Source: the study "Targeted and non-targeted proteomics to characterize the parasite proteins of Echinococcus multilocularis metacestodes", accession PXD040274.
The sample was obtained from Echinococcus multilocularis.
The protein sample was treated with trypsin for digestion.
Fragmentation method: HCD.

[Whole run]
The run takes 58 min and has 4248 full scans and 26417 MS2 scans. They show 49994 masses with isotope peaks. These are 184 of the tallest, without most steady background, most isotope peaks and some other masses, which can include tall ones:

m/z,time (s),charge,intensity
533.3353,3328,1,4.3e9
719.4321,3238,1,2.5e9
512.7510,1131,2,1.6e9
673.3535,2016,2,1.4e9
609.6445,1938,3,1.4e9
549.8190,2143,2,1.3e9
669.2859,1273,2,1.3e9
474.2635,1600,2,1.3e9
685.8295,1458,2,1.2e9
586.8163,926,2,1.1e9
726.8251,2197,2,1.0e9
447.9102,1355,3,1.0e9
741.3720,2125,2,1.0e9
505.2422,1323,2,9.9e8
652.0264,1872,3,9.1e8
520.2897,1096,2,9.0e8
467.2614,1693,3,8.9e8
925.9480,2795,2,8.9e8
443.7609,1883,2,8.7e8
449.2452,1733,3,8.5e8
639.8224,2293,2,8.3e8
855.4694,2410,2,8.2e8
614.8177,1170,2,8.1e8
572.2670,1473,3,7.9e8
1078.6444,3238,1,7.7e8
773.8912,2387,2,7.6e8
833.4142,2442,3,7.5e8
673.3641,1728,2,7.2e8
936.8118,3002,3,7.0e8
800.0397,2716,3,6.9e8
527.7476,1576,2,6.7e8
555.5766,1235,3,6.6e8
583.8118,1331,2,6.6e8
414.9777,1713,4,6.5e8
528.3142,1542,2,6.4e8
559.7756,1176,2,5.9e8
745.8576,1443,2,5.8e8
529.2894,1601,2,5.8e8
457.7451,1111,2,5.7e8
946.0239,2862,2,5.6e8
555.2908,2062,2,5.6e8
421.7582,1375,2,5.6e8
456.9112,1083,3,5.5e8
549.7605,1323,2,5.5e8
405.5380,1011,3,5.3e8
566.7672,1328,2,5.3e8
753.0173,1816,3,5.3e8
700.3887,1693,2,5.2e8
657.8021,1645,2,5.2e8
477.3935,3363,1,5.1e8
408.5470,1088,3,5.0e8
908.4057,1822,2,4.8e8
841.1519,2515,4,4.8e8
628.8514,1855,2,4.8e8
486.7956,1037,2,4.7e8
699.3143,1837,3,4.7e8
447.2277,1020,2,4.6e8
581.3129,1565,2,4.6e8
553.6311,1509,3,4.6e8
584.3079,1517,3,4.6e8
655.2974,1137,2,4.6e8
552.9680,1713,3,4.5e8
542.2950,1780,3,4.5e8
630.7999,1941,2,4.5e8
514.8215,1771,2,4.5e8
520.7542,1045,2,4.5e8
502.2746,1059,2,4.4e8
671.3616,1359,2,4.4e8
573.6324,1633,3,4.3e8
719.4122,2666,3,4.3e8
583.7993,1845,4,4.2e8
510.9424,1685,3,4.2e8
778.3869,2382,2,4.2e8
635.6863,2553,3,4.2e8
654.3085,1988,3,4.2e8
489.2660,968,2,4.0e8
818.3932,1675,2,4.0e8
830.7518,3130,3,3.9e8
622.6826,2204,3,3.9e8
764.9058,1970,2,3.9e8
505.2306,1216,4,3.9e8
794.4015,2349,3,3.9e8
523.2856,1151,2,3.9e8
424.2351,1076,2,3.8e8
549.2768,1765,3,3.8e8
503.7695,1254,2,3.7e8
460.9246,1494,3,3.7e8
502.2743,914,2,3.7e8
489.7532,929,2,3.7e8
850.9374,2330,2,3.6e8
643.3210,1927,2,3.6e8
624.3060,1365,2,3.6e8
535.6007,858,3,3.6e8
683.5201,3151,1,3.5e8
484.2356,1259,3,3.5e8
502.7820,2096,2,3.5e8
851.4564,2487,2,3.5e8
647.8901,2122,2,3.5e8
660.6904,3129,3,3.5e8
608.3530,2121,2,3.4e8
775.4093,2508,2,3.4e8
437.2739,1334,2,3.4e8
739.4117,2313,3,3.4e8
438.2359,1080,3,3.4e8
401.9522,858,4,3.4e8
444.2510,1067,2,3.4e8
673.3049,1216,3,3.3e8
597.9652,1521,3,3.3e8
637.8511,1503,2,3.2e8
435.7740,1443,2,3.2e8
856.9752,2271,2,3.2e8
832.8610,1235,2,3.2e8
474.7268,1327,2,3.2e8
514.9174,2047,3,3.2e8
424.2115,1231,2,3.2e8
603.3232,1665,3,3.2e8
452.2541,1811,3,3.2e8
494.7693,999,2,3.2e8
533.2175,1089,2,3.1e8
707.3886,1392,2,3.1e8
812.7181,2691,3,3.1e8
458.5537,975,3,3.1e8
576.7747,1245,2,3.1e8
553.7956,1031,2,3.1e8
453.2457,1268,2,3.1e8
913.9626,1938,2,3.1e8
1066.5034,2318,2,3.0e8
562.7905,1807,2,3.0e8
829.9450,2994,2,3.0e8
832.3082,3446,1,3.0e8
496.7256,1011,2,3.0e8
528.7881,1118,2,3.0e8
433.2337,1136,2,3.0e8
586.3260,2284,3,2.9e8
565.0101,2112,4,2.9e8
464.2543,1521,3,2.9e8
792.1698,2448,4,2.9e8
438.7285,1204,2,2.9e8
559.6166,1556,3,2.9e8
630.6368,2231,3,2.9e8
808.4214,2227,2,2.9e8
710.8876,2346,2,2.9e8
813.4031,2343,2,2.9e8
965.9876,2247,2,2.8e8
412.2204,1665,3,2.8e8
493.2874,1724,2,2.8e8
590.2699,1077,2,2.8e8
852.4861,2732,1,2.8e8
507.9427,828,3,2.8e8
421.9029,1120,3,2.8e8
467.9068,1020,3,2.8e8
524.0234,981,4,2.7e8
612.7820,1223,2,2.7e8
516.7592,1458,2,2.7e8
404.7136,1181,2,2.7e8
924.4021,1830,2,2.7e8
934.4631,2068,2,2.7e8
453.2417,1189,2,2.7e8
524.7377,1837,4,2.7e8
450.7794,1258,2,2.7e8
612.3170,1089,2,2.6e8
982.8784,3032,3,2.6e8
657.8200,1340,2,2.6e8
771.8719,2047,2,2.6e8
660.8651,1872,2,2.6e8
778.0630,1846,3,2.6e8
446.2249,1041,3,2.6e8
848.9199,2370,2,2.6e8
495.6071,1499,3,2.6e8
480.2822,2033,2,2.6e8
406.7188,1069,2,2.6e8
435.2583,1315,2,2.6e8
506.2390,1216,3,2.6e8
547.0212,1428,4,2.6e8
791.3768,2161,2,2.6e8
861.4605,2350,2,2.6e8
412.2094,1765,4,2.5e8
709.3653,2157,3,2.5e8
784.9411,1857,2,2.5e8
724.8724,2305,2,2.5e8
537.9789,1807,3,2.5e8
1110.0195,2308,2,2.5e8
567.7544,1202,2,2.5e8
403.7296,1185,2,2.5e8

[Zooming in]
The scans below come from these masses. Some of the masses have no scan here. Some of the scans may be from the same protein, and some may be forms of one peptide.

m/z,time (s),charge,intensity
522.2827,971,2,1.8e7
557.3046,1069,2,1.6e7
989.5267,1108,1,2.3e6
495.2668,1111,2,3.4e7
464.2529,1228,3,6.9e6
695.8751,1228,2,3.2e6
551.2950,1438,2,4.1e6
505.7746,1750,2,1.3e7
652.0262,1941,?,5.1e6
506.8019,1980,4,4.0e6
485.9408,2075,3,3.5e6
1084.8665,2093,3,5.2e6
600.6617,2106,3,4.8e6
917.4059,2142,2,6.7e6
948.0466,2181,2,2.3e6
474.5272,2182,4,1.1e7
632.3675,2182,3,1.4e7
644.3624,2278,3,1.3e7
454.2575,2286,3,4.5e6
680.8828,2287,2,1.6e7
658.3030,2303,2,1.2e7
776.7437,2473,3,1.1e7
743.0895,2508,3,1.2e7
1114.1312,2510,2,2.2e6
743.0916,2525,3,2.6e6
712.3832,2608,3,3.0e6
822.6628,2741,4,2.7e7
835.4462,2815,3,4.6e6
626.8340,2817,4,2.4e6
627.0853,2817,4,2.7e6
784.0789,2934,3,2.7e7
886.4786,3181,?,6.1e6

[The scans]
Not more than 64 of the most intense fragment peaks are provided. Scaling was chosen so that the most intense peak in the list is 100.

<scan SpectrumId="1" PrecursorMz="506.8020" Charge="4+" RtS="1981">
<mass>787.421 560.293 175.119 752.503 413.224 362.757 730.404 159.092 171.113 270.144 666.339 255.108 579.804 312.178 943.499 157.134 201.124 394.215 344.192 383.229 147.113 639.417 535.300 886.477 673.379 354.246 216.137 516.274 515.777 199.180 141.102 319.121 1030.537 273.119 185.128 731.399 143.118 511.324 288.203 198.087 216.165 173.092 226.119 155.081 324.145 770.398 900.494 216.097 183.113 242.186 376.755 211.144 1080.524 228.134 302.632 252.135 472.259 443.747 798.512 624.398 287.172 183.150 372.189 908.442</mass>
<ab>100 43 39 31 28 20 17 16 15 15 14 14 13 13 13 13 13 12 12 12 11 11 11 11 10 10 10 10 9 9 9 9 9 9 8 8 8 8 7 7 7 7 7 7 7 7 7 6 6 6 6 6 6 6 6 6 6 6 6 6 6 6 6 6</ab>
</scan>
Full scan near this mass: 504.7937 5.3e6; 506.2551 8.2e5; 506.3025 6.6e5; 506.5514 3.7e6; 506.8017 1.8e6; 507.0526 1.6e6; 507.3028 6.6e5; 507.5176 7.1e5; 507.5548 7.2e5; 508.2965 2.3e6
Matched peaks: 143.118 int. IG-28; 155.081 int. TA-18; 157.134 int. AL-28; 171.113 int. IG; 173.092 int. TA; 175.119 y1; 185.128 int. AL; 198.087 int. GAS-18; 216.097 int. GAS; 228.134 int. GGL; 242.186 b2; 252.135 int. PTA-18; 270.144 int. PTA; 273.119 int. GASG; 312.178 y2; 344.192 y10(3+); 376.755 b7(2+); 383.229 int. PTAL; 394.215 y7(2+); 413.224 y3; 443.747 y8(2+); 472.259 y9(2+); 515.777 y10(2+); 516.274 y10(2+) 13C; 560.293 y4; 579.804 y12(2+); 639.417 b6; 673.379 y5; 730.404 y6; 752.503 b7; 770.398 y7-17; 787.421 y7; 886.477 y8; 943.499 y9; 1030.537 y10
Proposed peptide: KLKPTALIGASGVGGLFTHR as its M+1 isotope
Estimated probability: 99%
Close rivals: none
From: Malic enzyme (A0A068Y2R7)

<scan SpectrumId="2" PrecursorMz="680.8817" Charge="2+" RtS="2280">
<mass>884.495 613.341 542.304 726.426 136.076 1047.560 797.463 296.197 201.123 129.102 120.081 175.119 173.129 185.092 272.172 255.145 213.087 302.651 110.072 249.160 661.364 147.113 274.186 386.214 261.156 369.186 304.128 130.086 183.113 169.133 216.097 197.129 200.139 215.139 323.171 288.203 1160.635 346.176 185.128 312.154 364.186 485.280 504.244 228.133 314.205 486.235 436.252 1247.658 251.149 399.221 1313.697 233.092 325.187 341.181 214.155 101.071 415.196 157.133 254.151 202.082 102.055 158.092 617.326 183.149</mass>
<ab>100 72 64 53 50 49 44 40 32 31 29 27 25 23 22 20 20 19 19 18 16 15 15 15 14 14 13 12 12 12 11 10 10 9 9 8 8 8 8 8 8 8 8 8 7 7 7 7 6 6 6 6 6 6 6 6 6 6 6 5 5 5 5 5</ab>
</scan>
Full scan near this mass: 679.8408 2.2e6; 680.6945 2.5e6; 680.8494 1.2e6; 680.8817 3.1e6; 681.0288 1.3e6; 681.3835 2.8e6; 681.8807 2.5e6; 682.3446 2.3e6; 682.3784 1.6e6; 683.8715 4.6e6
Matched peaks: 136.076 Y immonium; 157.133 int. AL-28; 158.092 y1-17; 173.129 a2; 175.119 y1; 183.113 b2-18; 185.128 int. AL; 201.123 b2; 228.133 int. AGV; 255.145 y2-17; 272.172 y2; 296.197 b3-18; 314.205 b3; 346.176 int. SLY-18; 364.186 int. SLY; 369.186 y3-17; 386.214 y3; 485.280 y4; 542.304 y5; 613.341 y6; 617.326 b6-18; 726.426 y7; 797.463 y8; 884.495 y9; 1047.560 y10; 1160.635 y11
Proposed peptide: LSLYSALAGVNPR
Estimated probability: 99%
Close rivals: none
From: Malic enzyme (A0A068Y2R7)

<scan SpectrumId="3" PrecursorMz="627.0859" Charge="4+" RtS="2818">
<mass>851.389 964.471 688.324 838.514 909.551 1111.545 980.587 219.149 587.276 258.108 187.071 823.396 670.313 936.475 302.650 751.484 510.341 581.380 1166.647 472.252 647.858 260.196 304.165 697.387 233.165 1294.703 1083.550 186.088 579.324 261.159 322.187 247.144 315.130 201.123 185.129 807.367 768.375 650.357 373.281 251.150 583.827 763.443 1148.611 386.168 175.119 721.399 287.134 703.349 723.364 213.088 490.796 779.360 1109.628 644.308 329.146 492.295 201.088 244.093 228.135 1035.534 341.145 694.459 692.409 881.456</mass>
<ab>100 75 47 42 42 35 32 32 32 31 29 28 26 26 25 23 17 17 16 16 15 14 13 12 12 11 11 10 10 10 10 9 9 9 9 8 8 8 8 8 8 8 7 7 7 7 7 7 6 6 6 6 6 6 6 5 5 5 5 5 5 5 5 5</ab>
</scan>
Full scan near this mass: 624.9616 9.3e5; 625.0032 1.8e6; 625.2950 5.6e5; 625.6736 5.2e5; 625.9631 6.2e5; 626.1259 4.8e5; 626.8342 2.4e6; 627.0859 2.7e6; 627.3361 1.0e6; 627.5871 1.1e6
Matched peaks: 185.129 int. IA; 186.088 int. GAG; 187.071 int. GE; 201.088 int. EA; 201.123 int. LS; 219.149 int. FV-28; 228.135 int. VGA; 233.165 int. LF-28; 247.144 int. FV; 251.150 int. HL; 258.108 int. AGE; 260.196 y2; 261.159 int. LF; 287.134 int. AASG; 304.165 int. FVG; 315.130 int. GAGE; 322.187 int. IAH; 329.146 int. AGEA; 373.281 y3; 472.252 b4; 490.796 y10(2+); 510.341 y4; 581.380 y5; 583.827 y12(2+); 587.276 b5; 647.858 y14(2+); 670.313 b6-18; 688.324 b6; 694.459 y6; 697.387 y15(2+); 751.484 y7; 823.396 a7; 838.514 y8; 851.389 b7; 909.551 y9; 936.475 a8; 964.471 b8; 980.587 y10; 1083.550 a9; 1109.628 y11; 1111.545 b9; 1166.647 y12; 1294.703 y14
Proposed peptide: RLSDDTYLFVGAGEAASGIAHLLK as its M+1 isotope
Estimated probability: 99%
Close rivals: none
From: Malic enzyme (A0A068Y2R7)

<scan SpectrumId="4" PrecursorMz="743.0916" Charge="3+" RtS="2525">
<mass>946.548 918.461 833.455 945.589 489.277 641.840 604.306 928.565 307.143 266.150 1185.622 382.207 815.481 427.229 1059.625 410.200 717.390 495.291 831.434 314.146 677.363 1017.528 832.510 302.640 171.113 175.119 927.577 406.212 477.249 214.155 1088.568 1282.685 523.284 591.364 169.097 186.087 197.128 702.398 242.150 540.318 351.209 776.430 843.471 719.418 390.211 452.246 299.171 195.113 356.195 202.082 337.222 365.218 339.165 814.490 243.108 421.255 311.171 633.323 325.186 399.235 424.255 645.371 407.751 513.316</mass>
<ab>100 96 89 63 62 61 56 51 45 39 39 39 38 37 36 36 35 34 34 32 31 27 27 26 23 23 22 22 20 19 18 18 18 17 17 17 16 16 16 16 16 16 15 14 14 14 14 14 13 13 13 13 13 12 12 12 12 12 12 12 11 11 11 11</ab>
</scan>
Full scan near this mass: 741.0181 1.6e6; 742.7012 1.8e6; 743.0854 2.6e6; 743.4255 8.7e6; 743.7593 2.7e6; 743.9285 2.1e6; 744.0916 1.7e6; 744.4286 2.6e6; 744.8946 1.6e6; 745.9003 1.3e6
Matched peaks: 169.097 int. PA; 175.119 y1; 195.113 int. PP; 202.082 int. SN; 214.155 a2; 242.150 b2; 266.150 int. PPA; 337.222 b3-18; 351.209 b7-18(2+); 365.218 int. PPAV; 390.211 y3; 407.751 b8-18(2+); 421.255 int. LGIH; 489.277 y4; 513.316 b10-17(2+); 604.306 y5; 633.323 y12-17(2+); 641.840 y12(2+); 645.371 b6-17; 702.398 b7-17; 717.390 y6; 719.418 b7; 814.490 b8-18; 815.481 b8-17; 831.434 y7; 832.510 b8; 918.461 y8; 927.577 b9-18; 928.565 b9-17; 945.589 b9; 1017.528 y9; 1088.568 y10; 1185.622 y11; 1282.685 y12
Proposed peptide: QLLGIHGLLPPAVSNLDVQSR
Estimated probability: 99%
Close rivals: none
From: Malic enzyme (A0A068Y2R7)
Probable co-eluting peptide: LGANAILGVSLAVC(cam)K (2+), giving 171.113 b2; 307.143 y2; 356.195 b4; 406.212 y3; 427.229 b5; 477.249 y4; 540.318 b6; 677.363 y6; 776.430 y7; 833.455 y8; 1059.625 y10

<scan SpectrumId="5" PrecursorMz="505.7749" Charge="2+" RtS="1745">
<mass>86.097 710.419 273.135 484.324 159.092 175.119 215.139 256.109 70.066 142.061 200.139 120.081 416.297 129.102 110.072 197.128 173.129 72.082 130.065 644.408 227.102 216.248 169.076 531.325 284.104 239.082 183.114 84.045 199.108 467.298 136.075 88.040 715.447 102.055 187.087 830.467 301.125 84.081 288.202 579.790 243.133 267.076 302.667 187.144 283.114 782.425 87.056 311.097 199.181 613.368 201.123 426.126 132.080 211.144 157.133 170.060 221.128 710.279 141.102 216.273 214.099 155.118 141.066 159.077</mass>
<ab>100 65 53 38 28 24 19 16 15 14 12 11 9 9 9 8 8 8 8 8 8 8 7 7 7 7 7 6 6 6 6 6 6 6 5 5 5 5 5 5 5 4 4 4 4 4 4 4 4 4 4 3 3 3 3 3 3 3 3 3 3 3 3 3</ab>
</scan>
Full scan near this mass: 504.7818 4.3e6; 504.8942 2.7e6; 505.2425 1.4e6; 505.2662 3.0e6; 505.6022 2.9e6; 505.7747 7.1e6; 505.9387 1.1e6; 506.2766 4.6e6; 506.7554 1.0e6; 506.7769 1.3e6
Matched peaks: 70.066 P immonium; 72.082 V immonium; 84.045 E-18 immonium; 86.097 L/I immonium; 87.056 a1; 102.055 E immonium; 159.092 W immonium; 175.119 y1; 199.108 int. PE-28; 211.144 int. PI; 227.102 int. PE; 273.135 a2; 284.104 b2-17; 467.298 y4-17; 484.324 y4; 613.368 y5; 710.419 y6
Proposed peptide: NWPEPIVR
Estimated probability: 99%
Close rivals: none
From: Malic enzyme (A0A068Y2R7)

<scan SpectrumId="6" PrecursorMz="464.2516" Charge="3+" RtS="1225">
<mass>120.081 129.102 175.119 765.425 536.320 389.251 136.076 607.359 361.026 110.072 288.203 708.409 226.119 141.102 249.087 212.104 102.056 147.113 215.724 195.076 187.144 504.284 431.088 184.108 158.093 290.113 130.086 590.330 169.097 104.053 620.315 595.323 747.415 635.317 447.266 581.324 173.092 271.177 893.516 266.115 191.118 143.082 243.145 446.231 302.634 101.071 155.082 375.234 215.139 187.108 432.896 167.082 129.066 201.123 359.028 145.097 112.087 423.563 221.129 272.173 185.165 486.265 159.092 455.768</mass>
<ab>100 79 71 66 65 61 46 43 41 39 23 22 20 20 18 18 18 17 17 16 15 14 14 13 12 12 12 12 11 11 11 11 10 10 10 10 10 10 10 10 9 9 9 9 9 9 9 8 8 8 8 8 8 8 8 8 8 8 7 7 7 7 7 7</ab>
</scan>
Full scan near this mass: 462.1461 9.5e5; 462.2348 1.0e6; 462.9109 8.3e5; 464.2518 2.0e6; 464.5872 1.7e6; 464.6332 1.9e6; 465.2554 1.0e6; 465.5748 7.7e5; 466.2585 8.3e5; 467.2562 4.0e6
Matched peaks: 112.087 R-17 immonium; 120.081 F immonium; 141.102 int. PA-28; 145.097 int. AT-28; 155.082 int. AT-18; 158.093 y1-17; 169.097 int. PA; 173.092 int. AT; 175.119 y1; 184.108 a2; 187.144 int. TI-28; 195.076 b2-17; 212.104 b2; 215.139 int. TI; 243.145 int. NK; 266.115 b3-17; 271.177 y2-17; 288.203 y2; 389.251 y3; 447.266 y8(2+); 504.284 y9(2+); 536.320 y4; 581.324 y11-18(2+); 590.330 y11(2+); 607.359 y5; 708.409 y6; 747.415 y7-18; 765.425 y7; 893.516 y8
Proposed peptide: NPATNKGTAFTIR
Estimated probability: 99%
Close rivals: none
From: Malic enzyme (A0A068Y2R7)

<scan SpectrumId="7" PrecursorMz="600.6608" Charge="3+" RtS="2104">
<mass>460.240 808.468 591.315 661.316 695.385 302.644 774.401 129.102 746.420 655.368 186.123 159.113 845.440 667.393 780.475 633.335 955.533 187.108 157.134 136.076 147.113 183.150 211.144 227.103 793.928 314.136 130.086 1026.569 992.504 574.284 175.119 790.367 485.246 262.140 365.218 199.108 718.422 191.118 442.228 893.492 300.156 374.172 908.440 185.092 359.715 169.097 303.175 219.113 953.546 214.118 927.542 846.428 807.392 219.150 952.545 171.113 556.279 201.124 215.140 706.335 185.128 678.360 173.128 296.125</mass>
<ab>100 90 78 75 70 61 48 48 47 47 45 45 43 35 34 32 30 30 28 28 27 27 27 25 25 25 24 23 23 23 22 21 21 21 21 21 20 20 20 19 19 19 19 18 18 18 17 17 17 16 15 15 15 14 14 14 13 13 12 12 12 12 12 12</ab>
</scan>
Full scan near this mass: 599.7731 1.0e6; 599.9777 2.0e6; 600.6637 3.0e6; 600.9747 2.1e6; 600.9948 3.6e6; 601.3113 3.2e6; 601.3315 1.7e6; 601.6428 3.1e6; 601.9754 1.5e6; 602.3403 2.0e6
Matched peaks: 129.102 y1-18; 130.086 y1-17; 147.113 y1; 157.134 int. AL-28; 171.113 int. PT-28; 173.128 int. LS-28; 183.150 int. PI-28; 185.128 int. AL; 186.123 a2; 191.118 int. FA-28; 199.108 int. PT; 201.124 int. LS; 211.144 int. PI; 214.118 b2; 219.113 int. FA; 262.140 y2; 296.125 int. PTD-18; 314.136 int. PTD; 442.228 y4-18; 460.240 y4; 485.246 b4; 556.279 y5-18; 574.284 y5; 661.316 y6; 667.393 a6; 678.360 b6-17; 695.385 b6; 774.401 y7; 780.475 a7; 793.928 y14(2+); 808.468 b7; 845.440 y8; 927.542 a8; 955.533 b8; 992.504 y9; 1026.569 b9
Proposed peptide: NVDRPIIFALSNPTDK
Estimated probability: 99%
Close rivals: none
From: Malic enzyme (A0A068Y2R7)
Probable co-eluting peptide: AYRELLFTTDPEFAK (3+), giving 365.218 y3; 591.315 y5; 633.335 b5; 746.420 b6; 807.392 y7; 893.492 b7; 908.440 y8

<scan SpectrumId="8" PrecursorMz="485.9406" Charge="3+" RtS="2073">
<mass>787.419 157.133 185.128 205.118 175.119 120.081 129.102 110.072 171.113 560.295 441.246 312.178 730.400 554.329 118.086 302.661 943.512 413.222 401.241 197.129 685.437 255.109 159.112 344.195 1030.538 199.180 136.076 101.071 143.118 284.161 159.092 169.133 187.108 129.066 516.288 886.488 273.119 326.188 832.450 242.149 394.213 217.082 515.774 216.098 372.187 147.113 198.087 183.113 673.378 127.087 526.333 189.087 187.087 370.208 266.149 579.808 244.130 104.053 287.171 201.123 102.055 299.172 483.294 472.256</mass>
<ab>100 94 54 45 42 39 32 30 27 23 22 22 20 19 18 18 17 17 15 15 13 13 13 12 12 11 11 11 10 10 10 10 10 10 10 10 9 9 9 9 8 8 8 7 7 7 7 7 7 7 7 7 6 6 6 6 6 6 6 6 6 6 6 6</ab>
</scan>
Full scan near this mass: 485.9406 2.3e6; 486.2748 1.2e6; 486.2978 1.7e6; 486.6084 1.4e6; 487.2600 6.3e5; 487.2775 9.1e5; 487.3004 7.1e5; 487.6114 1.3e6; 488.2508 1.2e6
Matched peaks: 101.071 int. GA-28; 110.072 H immonium; 120.081 F immonium; 129.066 int. GA; 143.118 int. IG-28; 157.133 a2; 171.113 int. IG; 175.119 y1; 185.128 b2; 198.087 int. GAS-18; 216.098 int. GAS; 242.149 int. IGA; 244.130 int. SGV; 273.119 int. GASG; 312.178 y2; 394.213 y7(2+); 413.222 y3; 472.256 y9(2+); 515.774 y10(2+); 560.295 y4; 579.808 y12(2+); 673.378 y5; 730.400 y6; 787.419 y7; 886.488 y8; 943.512 y9; 1030.538 y10
Proposed peptide: ALIGASGVGGLFTHR
Estimated probability: 99%
Close rivals: none
From: Malic enzyme (A0A068Y2R7)

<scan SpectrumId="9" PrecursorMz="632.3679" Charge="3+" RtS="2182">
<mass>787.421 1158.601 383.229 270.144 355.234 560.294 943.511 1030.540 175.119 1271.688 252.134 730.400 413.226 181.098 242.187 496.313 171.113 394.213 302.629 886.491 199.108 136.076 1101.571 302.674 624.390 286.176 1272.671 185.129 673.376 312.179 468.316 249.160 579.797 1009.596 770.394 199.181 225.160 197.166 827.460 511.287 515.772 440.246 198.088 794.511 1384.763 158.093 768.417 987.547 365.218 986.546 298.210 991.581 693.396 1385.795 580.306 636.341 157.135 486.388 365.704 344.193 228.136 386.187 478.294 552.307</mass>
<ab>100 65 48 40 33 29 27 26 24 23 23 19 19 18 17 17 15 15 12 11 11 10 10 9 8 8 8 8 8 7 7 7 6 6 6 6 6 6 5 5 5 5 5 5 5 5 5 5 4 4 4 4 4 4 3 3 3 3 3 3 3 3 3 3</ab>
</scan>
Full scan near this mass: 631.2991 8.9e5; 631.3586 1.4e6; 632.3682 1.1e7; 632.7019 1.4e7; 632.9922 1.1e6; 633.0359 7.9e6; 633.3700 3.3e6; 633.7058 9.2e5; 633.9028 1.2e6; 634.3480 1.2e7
Against scan 8, the neutral mass is about 439.28 Da heavier. The peaks in common include that scan's y6, y7, y7(2+), y8, y9, y10, y10(2+) and y12(2+).
Matched peaks: 157.135 int. AL-28; 158.093 y1-17; 171.113 int. IG; 175.119 y1; 181.098 int. PT-18; 185.129 int. AL; 199.108 int. PT; 225.160 b2-17; 228.136 int. GGL; 242.187 b2; 252.134 int. PTA-18; 270.144 int. PTA; 286.176 int. TAL; 298.210 int. ALI; 312.179 y2; 355.234 int. ALIG; 365.704 y6(2+); 383.229 int. PTAL; 394.213 y7(2+); 413.226 y3; 496.313 int. PTALI; 515.772 y10(2+); 560.294 y4; 579.797 y12(2+); 636.341 y13(2+); 673.376 y5; 730.400 y6; 770.394 y7-17; 787.421 y7; 794.511 b8; 827.460 y17(2+); 886.491 y8; 943.511 y9; 991.581 b11-18; 1009.596 b11; 1030.540 y10; 1101.571 y11; 1158.601 y12; 1271.688 y13; 1384.763 y14
Proposed peptide: LKPTALIGASGVGGLFTHR
Estimated probability: 99%
Close rivals: none
From: Malic enzyme (A0A068Y2R7)

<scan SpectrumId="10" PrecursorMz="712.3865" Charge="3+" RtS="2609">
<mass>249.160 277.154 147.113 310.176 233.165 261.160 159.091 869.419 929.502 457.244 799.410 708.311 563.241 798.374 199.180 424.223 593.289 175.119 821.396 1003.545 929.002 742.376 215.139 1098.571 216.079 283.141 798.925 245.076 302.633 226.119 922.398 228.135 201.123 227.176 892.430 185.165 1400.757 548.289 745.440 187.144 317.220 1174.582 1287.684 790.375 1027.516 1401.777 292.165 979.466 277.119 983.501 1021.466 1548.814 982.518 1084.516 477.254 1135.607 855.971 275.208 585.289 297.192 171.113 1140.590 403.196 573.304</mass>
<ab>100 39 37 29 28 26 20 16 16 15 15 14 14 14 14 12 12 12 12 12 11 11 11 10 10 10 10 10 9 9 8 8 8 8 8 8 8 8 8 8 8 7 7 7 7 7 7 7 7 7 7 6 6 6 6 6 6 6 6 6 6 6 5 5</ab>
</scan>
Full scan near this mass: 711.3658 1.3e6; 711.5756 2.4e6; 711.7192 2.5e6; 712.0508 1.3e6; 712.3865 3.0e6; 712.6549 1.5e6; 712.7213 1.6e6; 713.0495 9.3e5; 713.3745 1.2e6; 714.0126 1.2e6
Matched peaks: 147.113 y1; 249.160 a2; 277.154 b2; 292.165 y2-18; 310.176 y2; 424.223 b3; 457.244 y3; 593.289 y9(2+); 742.376 y12(2+); 798.925 y13(2+); 929.002 y15(2+); 929.502 y15(2+) 13C
Proposed peptide: YIFLIGLQDRNETLFYK as its M+2 isotope
Estimated probability: 99%
Close rivals: none
From: Malic enzyme (A0A068Y2R7)

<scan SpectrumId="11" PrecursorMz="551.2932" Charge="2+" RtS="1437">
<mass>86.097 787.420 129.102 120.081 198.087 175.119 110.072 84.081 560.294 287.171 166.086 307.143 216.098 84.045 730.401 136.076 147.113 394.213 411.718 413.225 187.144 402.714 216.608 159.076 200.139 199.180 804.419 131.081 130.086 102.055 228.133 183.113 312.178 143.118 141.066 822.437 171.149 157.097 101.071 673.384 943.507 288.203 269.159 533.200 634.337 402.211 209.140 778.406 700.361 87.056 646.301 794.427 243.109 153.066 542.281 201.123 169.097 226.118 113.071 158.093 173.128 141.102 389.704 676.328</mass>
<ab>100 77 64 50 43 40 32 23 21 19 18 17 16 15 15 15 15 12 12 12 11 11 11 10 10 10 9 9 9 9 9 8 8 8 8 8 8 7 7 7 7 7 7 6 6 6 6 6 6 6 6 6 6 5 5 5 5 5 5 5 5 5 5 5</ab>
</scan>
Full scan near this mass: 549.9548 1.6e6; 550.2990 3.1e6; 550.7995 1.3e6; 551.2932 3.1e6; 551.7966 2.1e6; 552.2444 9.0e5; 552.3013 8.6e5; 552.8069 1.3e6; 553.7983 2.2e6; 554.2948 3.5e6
Against scan 8, the neutral mass is about 354.23 Da lighter. Recurring here: scan 8's y2, y3, y4, y5, y6, y7, y7(2+) and y9.
Matched peaks: 86.097 L/I immonium; 110.072 H immonium; 120.081 F immonium; 129.102 int. GV-28; 131.081 a2; 141.066 b2-18; 157.097 int. GV; 158.093 y1-17; 159.076 b2; 175.119 y1; 198.087 b3-18; 216.098 b3; 228.133 int. GGL; 312.178 y2; 394.213 y7(2+); 413.225 y3; 542.281 y4-18; 560.294 y4; 673.384 y5; 730.401 y6; 787.420 y7; 943.507 y9
Proposed peptide: ASGVGGLFTHR
Estimated probability: 99%
Close rivals: none
From: Malic enzyme (A0A068Y2R7)

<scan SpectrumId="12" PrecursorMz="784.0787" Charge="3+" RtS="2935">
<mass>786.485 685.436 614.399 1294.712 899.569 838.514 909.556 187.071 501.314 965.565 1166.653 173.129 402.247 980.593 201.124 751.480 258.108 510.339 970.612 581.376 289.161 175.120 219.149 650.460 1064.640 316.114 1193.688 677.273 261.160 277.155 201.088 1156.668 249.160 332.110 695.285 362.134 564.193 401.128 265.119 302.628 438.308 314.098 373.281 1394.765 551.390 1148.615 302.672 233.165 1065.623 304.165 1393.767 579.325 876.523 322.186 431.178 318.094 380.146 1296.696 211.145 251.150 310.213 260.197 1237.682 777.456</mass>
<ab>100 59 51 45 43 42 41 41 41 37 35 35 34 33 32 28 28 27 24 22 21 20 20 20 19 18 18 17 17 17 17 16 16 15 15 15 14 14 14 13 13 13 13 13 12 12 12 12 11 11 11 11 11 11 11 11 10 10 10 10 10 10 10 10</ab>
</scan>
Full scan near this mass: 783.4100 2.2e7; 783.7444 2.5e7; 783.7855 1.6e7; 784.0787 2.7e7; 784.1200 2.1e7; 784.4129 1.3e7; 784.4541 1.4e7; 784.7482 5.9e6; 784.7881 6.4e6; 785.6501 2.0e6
Matched peaks: 173.129 a2; 201.124 b2; 258.108 int. AGE; 260.197 y2; 304.165 int. FVG; 314.098 int. DDT-18; 318.094 int. SDD; 322.186 int. IAH; 332.110 int. DDT; 362.134 int. DTY-18; 373.281 y3; 380.146 int. DTY; 431.178 b4; 510.339 y4; 581.376 y5; 677.273 b6-18; 695.285 b6; 751.480 y7; 838.514 y8; 909.556 y9; 980.593 y10; 1166.653 y12; 1237.682 y13; 1294.712 y14; 1393.767 y15; 1394.765 y15 13C
Proposed peptide: LSDDTYLFVGAGEAASGIAHLLK as its M+2 isotope
Estimated probability: 99%
Close rivals: none
From: Malic enzyme (A0A068Y2R7)

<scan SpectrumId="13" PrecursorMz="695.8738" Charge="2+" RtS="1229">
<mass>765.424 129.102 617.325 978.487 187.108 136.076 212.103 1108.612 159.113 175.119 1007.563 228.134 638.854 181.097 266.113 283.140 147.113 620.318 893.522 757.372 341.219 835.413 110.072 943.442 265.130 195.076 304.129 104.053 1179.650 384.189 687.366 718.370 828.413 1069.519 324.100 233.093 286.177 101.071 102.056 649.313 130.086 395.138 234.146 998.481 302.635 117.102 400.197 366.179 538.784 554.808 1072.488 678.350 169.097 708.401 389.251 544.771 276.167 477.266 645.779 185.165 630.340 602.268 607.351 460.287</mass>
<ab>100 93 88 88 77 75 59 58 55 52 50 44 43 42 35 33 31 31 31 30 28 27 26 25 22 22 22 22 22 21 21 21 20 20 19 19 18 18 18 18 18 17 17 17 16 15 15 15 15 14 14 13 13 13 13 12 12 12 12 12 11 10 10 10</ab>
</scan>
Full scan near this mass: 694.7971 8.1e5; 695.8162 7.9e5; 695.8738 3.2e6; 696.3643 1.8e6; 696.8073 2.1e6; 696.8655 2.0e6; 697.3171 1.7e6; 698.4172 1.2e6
Same neutral mass as scan 6, in a different charge state and at about the same time. The peaks in common include that scan's b2, y1, y3, y5, y6, y7 and y8.
Matched peaks: 175.119 y1; 195.076 b2-17; 212.103 b2; 265.130 b3-18; 266.113 b3-17; 283.140 b3; 366.179 b4-18; 384.189 b4; 389.251 y3; 554.808 y10(2+); 607.351 y5; 630.340 y12-17(2+); 638.854 y12(2+); 687.366 p-17(2+); 708.401 y6; 765.424 y7; 893.522 y8; 1007.563 y9; 1108.612 y10; 1179.650 y11
Proposed peptide: NPATNKGTAFTIR
Estimated probability: 99%
Close rivals: none
From: Malic enzyme (A0A068Y2R7)
Probable co-eluting peptide: YC(cam)AYSVGDTSAAK (2+), giving 147.113 y1; 324.100 b2; 395.138 b3; 477.266 y5; 649.313 y7; 835.413 y9; 998.481 y10; 1069.519 y11

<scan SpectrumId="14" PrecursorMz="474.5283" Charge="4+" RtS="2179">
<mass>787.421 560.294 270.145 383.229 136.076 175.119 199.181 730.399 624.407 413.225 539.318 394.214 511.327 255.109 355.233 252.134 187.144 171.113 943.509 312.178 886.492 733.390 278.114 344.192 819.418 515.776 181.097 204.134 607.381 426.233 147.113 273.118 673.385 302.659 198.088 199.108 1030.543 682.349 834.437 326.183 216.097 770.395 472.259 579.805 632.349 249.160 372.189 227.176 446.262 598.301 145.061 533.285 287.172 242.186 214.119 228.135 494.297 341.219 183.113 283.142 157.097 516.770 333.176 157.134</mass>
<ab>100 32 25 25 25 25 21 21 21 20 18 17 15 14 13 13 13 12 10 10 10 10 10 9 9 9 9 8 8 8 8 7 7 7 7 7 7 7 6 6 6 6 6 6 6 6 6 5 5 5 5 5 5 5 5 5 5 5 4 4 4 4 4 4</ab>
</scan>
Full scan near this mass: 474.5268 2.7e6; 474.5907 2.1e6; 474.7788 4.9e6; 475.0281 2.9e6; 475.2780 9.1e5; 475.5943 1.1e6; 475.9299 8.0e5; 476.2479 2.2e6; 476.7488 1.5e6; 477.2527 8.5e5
Same neutral mass as scan 9, in a different charge state and at about the same time. Shared peaks include that scan's y6, y7, y7(2+), y8, y9, y10, y10(2+) and y12(2+).
Matched peaks: 145.061 int. SG; 157.097 int. GV; 171.113 int. IG; 175.119 y1; 181.097 int. PT-18; 198.088 int. GAS-18; 199.108 int. PT; 199.181 int. LI-28; 214.119 int. GVG; 216.097 int. GAS; 227.176 int. LI; 228.135 int. GGL; 242.186 b2; 252.134 int. PTA-18; 270.145 int. PTA; 273.118 int. GASG; 312.178 y2; 355.233 int. ALIG; 383.229 int. PTAL; 394.214 y7(2+); 413.225 y3; 472.259 y9(2+); 494.297 b5-17; 511.327 b5; 515.776 y10(2+); 560.294 y4; 579.805 y12(2+); 607.381 b6-17; 624.407 b6; 730.399 y6; 770.395 y7-17; 787.421 y7; 886.492 y8; 943.509 y9; 1030.543 y10
Proposed peptide: LKPTALIGASGVGGLFTHR
Estimated probability: 99%
Close rivals: none
From: Malic enzyme (A0A068Y2R7)

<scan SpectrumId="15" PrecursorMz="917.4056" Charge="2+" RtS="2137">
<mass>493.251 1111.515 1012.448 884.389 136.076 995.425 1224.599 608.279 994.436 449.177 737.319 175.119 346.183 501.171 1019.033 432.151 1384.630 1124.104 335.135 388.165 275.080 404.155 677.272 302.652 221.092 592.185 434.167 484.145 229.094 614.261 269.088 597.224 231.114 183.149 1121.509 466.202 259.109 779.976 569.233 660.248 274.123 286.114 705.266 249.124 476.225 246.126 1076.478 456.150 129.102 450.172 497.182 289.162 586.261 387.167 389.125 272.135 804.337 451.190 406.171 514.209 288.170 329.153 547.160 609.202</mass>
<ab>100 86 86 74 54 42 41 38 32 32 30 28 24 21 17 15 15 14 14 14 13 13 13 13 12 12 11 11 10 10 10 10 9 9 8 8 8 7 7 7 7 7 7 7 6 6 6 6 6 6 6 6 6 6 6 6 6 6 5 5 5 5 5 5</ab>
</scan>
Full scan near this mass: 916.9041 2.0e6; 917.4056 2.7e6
Matched peaks: 136.076 Y immonium; 175.119 y1; 221.092 b2; 229.094 int. NN; 246.126 int. C(cam)L-28; 272.135 y2-17; 274.123 int. C(cam)L; 275.080 int. NC(cam); 286.114 int. GNN; 289.162 y2; 329.153 y3-17; 335.135 b3; 346.183 y3; 388.165 int. NC(cam)L; 389.125 int. NNC(cam); 432.151 b4-17; 434.167 int. DFGN; 449.177 b4; 476.225 y4-17; 493.251 y4; 592.185 b5-17; 608.279 y5; 705.266 b6-17; 737.319 y6; 804.337 b7-17; 884.389 y7; 994.436 y8-18; 995.425 y8-17; 1012.448 y8; 1111.515 y9; 1224.599 y10; 1384.630 y11
Proposed peptide: YGNNC(cam)LVQFEDFGNR as its M+1 isotope
Estimated probability: 99%
Close rivals: none
From: Malic enzyme (A0A068Y2R7)

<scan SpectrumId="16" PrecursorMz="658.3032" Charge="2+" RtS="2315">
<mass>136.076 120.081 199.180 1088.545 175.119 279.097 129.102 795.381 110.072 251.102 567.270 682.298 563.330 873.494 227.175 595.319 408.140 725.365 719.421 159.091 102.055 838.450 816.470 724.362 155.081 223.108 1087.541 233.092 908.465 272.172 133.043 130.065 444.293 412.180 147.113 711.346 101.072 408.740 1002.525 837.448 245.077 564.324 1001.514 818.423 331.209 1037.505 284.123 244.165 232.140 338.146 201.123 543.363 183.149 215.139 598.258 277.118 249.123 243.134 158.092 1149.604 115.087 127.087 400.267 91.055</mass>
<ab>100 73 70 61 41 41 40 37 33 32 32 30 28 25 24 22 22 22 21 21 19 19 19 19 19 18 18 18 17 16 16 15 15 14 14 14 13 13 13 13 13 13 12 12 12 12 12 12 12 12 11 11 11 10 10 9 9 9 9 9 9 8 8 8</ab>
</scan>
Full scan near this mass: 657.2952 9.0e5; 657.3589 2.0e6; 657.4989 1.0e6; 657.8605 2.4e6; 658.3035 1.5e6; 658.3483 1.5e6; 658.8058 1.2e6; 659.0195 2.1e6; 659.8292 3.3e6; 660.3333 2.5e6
Matched peaks: 102.055 E immonium; 120.081 F immonium; 136.076 Y immonium; 158.092 y1-17; 175.119 y1; 251.102 a2; 279.097 b2; 408.140 b3; 567.270 y4; 682.298 y5; 795.381 y6; 908.465 y7; 1037.505 y8
Proposed peptide: YDELLDNFMR
Estimated probability: 99%
Close rivals: none
From: Malic enzyme (A0A068Y2R7)
Probable co-eluting peptide: LISYLEGYLSR (2+), giving 227.175 b2; 595.319 y5; 724.362 y6; 837.448 y7; 1087.541 y9

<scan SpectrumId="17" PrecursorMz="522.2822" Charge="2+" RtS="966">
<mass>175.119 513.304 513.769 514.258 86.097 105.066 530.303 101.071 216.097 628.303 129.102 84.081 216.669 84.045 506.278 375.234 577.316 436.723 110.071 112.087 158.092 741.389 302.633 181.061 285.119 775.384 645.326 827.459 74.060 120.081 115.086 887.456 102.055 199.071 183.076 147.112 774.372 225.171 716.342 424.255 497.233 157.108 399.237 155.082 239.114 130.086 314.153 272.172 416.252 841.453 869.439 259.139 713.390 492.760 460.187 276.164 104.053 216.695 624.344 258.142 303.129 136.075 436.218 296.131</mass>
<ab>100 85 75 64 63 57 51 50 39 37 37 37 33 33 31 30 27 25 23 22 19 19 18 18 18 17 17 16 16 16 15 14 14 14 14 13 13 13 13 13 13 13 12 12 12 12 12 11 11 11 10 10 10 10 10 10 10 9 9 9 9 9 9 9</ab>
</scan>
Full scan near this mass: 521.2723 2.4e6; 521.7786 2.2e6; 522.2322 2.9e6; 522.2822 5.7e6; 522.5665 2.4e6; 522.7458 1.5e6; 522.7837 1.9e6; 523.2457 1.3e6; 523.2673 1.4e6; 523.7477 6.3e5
Matched peaks: 84.045 E-18 immonium; 86.097 L/I immonium; 101.071 Q immonium; 102.055 E immonium; 112.087 R-17 immonium; 157.108 y1-18; 158.092 y1-17; 175.119 y1; 399.237 b3; 497.233 b4-17; 513.769 p-17(2+); 514.258 b4; 530.303 y4; 628.303 b5; 645.326 y5; 713.390 a6; 741.389 b6; 774.372 y6; 841.453 a7; 869.439 b7; 887.456 y7
Proposed peptide: RLEDNLQR
Estimated probability: 99%
Close rivals: none
From: Malic enzyme (A0A068Y2R7)

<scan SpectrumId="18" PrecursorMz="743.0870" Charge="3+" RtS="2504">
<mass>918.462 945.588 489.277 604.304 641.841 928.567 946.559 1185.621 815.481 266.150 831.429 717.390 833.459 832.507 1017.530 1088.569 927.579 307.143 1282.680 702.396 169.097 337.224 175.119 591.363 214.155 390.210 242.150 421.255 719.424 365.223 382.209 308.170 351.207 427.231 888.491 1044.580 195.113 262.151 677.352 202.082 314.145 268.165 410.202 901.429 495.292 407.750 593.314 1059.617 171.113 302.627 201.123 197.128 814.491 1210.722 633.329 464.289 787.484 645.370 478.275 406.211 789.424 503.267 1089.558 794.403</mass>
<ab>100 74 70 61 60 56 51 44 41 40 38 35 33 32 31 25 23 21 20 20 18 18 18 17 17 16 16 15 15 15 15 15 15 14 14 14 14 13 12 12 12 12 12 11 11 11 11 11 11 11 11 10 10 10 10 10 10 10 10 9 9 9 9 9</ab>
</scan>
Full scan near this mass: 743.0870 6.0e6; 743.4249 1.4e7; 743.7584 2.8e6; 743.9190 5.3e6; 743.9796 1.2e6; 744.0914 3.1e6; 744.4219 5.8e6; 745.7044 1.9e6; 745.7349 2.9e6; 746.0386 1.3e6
Same precursor as scan 4 and at about the same time. Recurring here: scan 4's y6, y7, y8, y9, y10, y11, y12 and y12(2+).
Matched peaks: 169.097 int. PA; 175.119 y1; 195.113 int. PP; 202.082 int. SN; 214.155 a2; 242.150 b2; 262.151 y2; 266.150 int. PPA; 268.165 int. PAV; 308.170 int. GIH; 337.224 b3-18; 351.207 b7-18(2+); 390.210 y3; 407.750 b8-18(2+); 421.255 int. LGIH; 464.289 b9-18(2+); 489.277 y4; 593.314 y11(2+); 604.304 y5; 633.329 y12-17(2+); 641.841 y12(2+); 645.370 b6-17; 702.396 b7-17; 717.390 y6; 719.424 b7; 814.491 b8-18; 815.481 b8-17; 831.429 y7; 832.507 b8; 901.429 y8-17; 918.462 y8; 927.579 b9-18; 928.567 b9-17; 945.588 b9; 1017.530 y9; 1088.569 y10; 1185.621 y11; 1210.722 b12; 1282.680 y12
Proposed peptide: QLLGIHGLLPPAVSNLDVQSR
Estimated probability: 99%
Close rivals: none
From: Malic enzyme (A0A068Y2R7)
Probable co-eluting peptide: LGANAILGVSLAVC(cam)K (2+), giving 171.113 b2; 307.143 y2; 406.211 y3; 427.231 b5; 833.459 y8; 1059.617 y10

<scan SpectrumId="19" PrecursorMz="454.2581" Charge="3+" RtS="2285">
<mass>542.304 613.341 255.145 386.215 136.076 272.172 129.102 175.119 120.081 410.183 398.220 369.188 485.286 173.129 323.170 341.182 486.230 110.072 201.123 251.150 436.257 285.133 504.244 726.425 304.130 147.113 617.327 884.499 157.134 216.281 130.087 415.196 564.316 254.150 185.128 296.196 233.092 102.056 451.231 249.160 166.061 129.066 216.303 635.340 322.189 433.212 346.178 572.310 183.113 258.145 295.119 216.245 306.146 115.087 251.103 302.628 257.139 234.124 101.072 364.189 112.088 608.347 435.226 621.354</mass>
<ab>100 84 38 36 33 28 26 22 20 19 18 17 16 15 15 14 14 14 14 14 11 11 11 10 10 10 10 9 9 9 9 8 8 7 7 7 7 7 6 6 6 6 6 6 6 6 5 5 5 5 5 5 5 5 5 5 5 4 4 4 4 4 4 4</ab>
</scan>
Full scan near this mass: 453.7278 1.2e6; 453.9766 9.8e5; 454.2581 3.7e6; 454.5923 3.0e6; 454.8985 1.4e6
The same neutral mass as scan 2, in a different charge state and at about the same time. Shared peaks include scan 2's y1, y2, y3, y4, y5, y6, y7 and y9.
Matched peaks: 101.072 int. AG-28; 112.088 R-17 immonium; 129.066 int. AG; 136.076 Y immonium; 157.134 int. AL-28; 173.129 a2; 175.119 y1; 183.113 b2-18; 185.128 int. AL; 201.123 b2; 233.092 int. YS-18; 251.103 int. YS; 255.145 y2-17; 272.172 y2; 296.196 b3-18; 346.178 int. SLY-18; 364.189 int. SLY; 369.188 y3-17; 386.215 y3; 435.226 int. LYSA; 485.286 y4; 542.304 y5; 572.310 y11-17(2+); 613.341 y6; 617.327 b6-18; 635.340 b6; 726.425 y7; 884.499 y9
Proposed peptide: LSLYSALAGVNPR
Estimated probability: 99%
Close rivals: none
From: Malic enzyme (A0A068Y2R7)

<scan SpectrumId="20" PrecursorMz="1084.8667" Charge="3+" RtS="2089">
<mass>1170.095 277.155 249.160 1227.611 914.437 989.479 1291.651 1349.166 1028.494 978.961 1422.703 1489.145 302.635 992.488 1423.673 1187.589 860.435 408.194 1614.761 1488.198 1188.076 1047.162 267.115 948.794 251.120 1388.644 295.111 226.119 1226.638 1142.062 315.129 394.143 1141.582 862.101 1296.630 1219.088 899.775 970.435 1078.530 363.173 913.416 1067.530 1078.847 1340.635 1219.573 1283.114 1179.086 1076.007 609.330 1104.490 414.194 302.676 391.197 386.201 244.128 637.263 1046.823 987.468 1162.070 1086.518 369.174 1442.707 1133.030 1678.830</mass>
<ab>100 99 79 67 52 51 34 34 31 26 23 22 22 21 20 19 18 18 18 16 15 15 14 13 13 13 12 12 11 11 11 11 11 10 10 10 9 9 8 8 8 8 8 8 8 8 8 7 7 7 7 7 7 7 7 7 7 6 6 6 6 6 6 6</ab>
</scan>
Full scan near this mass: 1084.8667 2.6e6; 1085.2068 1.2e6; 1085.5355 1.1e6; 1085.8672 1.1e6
Matched peaks: 244.128 int. DK; 249.160 a2; 267.115 int. YM-28; 277.155 b2; 295.111 int. YM; 391.197 int. FDK; 394.143 int. MFD; 408.194 b3; 609.330 y5; 860.435 y7; 913.416 b7; 914.437 y16(2+); 970.435 b8; 978.961 y17(2+); 989.479 y8; 992.488 y26(3+); 1028.494 y18(2+); 1078.530 p-18(3+); 1078.847 p-17(3+); 1104.490 y9; 1141.582 y20(2+); 1170.095 y21(2+); 1187.589 b21-18(2+); 1188.076 b21-17(2+); 1219.088 y22-17(2+); 1227.611 y22(2+); 1291.651 y23(2+); 1340.635 y24-17(2+); 1349.166 y24(2+); 1388.644 y12; 1422.703 y25(2+); 1488.198 y26(2+); 1614.761 y14
Proposed peptide: IYMFDKDGLLVEGRPEGNIDEHNSTFVR as its M+1 isotope
Estimated probability: 99%
Close rivals: none
From: Malic enzyme (A0A068Y2R7)

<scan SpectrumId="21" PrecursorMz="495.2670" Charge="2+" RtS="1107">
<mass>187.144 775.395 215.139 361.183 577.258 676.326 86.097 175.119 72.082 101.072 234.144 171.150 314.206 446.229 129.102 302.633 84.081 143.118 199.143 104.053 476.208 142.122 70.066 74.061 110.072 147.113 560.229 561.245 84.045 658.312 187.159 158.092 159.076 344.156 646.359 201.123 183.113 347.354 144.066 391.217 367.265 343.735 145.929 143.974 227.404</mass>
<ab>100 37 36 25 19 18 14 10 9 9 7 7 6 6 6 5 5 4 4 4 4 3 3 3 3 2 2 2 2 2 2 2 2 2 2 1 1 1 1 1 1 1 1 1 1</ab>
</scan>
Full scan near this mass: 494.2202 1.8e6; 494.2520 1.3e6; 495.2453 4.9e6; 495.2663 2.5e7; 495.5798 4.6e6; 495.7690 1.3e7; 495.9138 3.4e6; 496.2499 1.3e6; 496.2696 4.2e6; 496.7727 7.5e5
Matched peaks: 72.082 V immonium; 74.061 a1; 84.045 E-18 immonium; 86.097 L/I immonium; 158.092 y1-17; 171.150 int. VV-28; 175.119 y1; 183.113 int. VT-18; 187.144 a2; 199.143 int. VV; 201.123 int. VT; 215.139 b2; 314.206 b3; 344.156 y3-17; 361.183 y3; 476.208 y4; 560.229 y5-17; 577.258 y5; 658.312 y6-18; 676.326 y6; 775.395 y7
Proposed peptide: TIVVTDGER
Estimated probability: 99%
Close rivals: none
From: Malic enzyme (A0A068Y2R7)

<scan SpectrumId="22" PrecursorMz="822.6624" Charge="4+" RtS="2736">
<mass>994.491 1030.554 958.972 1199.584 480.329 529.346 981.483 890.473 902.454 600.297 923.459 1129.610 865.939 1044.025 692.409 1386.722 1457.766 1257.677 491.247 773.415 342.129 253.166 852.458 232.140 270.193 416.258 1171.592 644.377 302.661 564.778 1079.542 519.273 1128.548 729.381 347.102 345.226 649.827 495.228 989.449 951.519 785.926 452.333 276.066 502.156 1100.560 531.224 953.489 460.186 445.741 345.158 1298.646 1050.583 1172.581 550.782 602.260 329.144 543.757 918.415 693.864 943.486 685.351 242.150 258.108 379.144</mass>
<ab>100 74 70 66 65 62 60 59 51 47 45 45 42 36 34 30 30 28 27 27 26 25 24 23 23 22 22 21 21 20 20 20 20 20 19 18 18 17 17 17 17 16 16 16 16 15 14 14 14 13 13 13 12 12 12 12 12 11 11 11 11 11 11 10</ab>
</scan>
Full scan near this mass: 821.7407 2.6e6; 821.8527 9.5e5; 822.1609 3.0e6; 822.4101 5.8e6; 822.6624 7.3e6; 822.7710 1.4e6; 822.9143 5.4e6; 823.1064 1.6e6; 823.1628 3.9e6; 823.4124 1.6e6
Matched peaks: 232.140 y2; 242.150 int. AVA; 253.166 b2-17; 258.108 int. EQ; 270.193 b2; 276.066 int. DC(cam); 329.144 int. AEQ; 342.129 int. PDE; 345.158 int. C(cam)LA; 345.226 y3; 347.102 int. ADC(cam); 379.144 int. C(cam)FA; 416.258 y4; 452.333 a4; 460.186 int. ADC(cam)L; 480.329 b4; 491.247 b8(2+); 529.346 y5; 564.778 b9(2+); 600.297 b10(2+); 644.377 y6; 649.827 b11(2+); 685.351 b12(2+); 692.409 b6; 693.864 y12(2+); 729.381 y13(2+); 773.415 y7; 785.926 y14(2+); 865.939 y15(2+); 902.454 y8; 923.459 y16(2+); 953.489 a8; 958.972 y17(2+); 981.483 b8; 994.491 y18(2+); 1030.554 y9; 1044.025 y19(2+); 1079.542 y20(2+); 1100.560 a9; 1128.548 b9; 1129.610 y10; 1171.592 a10; 1199.584 b10; 1257.677 y11; 1298.646 b11; 1386.722 y12; 1457.766 y13
Proposed peptide: LRPIPDEC(cam)FAVAADC(cam)LAEQVKEEDLALGR as its M+2 isotope
Estimated probability: 99%
Close rivals: none
From: Malic enzyme (A0A068Y2R7)

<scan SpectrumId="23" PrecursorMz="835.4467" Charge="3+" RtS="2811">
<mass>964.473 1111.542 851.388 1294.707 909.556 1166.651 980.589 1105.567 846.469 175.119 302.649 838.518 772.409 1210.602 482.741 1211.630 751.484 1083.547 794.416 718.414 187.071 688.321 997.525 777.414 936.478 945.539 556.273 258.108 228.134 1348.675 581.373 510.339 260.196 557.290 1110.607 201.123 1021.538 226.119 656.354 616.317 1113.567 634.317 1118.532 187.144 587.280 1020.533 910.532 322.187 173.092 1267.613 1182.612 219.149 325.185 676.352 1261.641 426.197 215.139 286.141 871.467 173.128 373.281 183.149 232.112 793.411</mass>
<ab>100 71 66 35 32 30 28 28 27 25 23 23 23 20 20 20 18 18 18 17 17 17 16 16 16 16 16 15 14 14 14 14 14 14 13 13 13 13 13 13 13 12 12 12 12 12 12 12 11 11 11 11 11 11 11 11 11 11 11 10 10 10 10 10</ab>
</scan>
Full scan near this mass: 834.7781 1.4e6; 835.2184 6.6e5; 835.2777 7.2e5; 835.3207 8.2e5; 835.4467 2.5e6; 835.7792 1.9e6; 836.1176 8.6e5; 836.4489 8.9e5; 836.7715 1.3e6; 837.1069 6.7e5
Matched peaks: 173.128 int. LS-28; 187.071 int. GE; 187.144 y3(2+); 201.123 int. LS; 228.134 int. VGA; 258.108 int. AGE; 260.196 y2; 322.187 int. IAH; 373.281 y3; 426.197 b7(2+); 482.741 b8(2+); 510.339 y4; 556.273 b9(2+); 581.373 y5; 587.280 b5; 634.317 b11(2+); 688.321 b6; 751.484 y7; 838.518 y8; 851.388 b7; 909.556 y9; 936.478 a8; 964.473 b8; 980.589 y10; 1083.547 a9; 1111.542 b9; 1166.651 y12; 1182.612 a10; 1210.602 b10; 1267.613 b11; 1294.707 y14
Proposed peptide: RLSDDTYLFVGAGEAASGIAHLLK
Estimated probability: 99%
Close rivals: none
From: Malic enzyme (A0A068Y2R7)

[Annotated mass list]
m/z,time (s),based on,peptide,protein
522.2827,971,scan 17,RLEDNLQR,Malic enzyme (A0A068Y2R7)
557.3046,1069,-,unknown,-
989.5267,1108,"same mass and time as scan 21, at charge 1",TIVVTDGER,Malic enzyme (A0A068Y2R7)
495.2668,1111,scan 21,TIVVTDGER,Malic enzyme (A0A068Y2R7)
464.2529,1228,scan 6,NPATNKGTAFTIR,Malic enzyme (A0A068Y2R7)
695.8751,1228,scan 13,NPATNKGTAFTIR,Malic enzyme (A0A068Y2R7)
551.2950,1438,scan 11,ASGVGGLFTHR,Malic enzyme (A0A068Y2R7)
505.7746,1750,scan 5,NWPEPIVR,Malic enzyme (A0A068Y2R7)
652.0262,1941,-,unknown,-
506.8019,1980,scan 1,KLKPTALIGASGVGGLFTHR as its M+1 isotope,Malic enzyme (A0A068Y2R7)
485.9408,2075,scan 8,ALIGASGVGGLFTHR,Malic enzyme (A0A068Y2R7)
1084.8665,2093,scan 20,IYMFDKDGLLVEGRPEGNIDEHNSTFVR as its M+1 isotope,Malic enzyme (A0A068Y2R7)
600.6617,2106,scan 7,NVDRPIIFALSNPTDK,Malic enzyme (A0A068Y2R7)
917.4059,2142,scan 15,YGNNC(cam)LVQFEDFGNR as its M+1 isotope,Malic enzyme (A0A068Y2R7)
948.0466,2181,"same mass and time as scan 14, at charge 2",LKPTALIGASGVGGLFTHR,Malic enzyme (A0A068Y2R7)
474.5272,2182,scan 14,LKPTALIGASGVGGLFTHR,Malic enzyme (A0A068Y2R7)
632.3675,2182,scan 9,LKPTALIGASGVGGLFTHR,Malic enzyme (A0A068Y2R7)
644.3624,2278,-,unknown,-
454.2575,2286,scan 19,LSLYSALAGVNPR,Malic enzyme (A0A068Y2R7)
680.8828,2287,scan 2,LSLYSALAGVNPR,Malic enzyme (A0A068Y2R7)
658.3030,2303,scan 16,YDELLDNFMR,Malic enzyme (A0A068Y2R7)
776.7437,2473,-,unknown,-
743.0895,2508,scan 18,QLLGIHGLLPPAVSNLDVQSR,Malic enzyme (A0A068Y2R7)
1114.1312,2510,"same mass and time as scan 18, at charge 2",QLLGIHGLLPPAVSNLDVQSR,Malic enzyme (A0A068Y2R7)
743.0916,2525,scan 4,QLLGIHGLLPPAVSNLDVQSR,Malic enzyme (A0A068Y2R7)
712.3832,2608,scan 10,YIFLIGLQDRNETLFYK as its M+2 isotope,Malic enzyme (A0A068Y2R7)
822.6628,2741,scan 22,LRPIPDEC(cam)FAVAADC(cam)LAEQVKEEDLALGR as its M+2 isotope,Malic enzyme (A0A068Y2R7)
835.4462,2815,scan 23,RLSDDTYLFVGAGEAASGIAHLLK,Malic enzyme (A0A068Y2R7)
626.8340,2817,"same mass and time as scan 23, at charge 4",RLSDDTYLFVGAGEAASGIAHLLK,Malic enzyme (A0A068Y2R7)
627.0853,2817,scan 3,RLSDDTYLFVGAGEAASGIAHLLK as its M+1 isotope,Malic enzyme (A0A068Y2R7)
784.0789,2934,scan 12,LSDDTYLFVGAGEAASGIAHLLK as its M+2 isotope,Malic enzyme (A0A068Y2R7)
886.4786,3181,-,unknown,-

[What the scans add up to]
- Scans 1, 2, 3, 4, 5, 6, 7, 8, 9, 10, 11, 12, 13, 14, 15, 16, 17, 18, 19, 20, 21, 22 and 23: 18 peptides of Malic enzyme (A0A068Y2R7). These scans cover residues 29-41, 44-64, 72-96, 147-163, 182-194, 229-238, 244-258, 299-322, 339-366, 381-400, 408-423 and 484-512 of its 583 residues.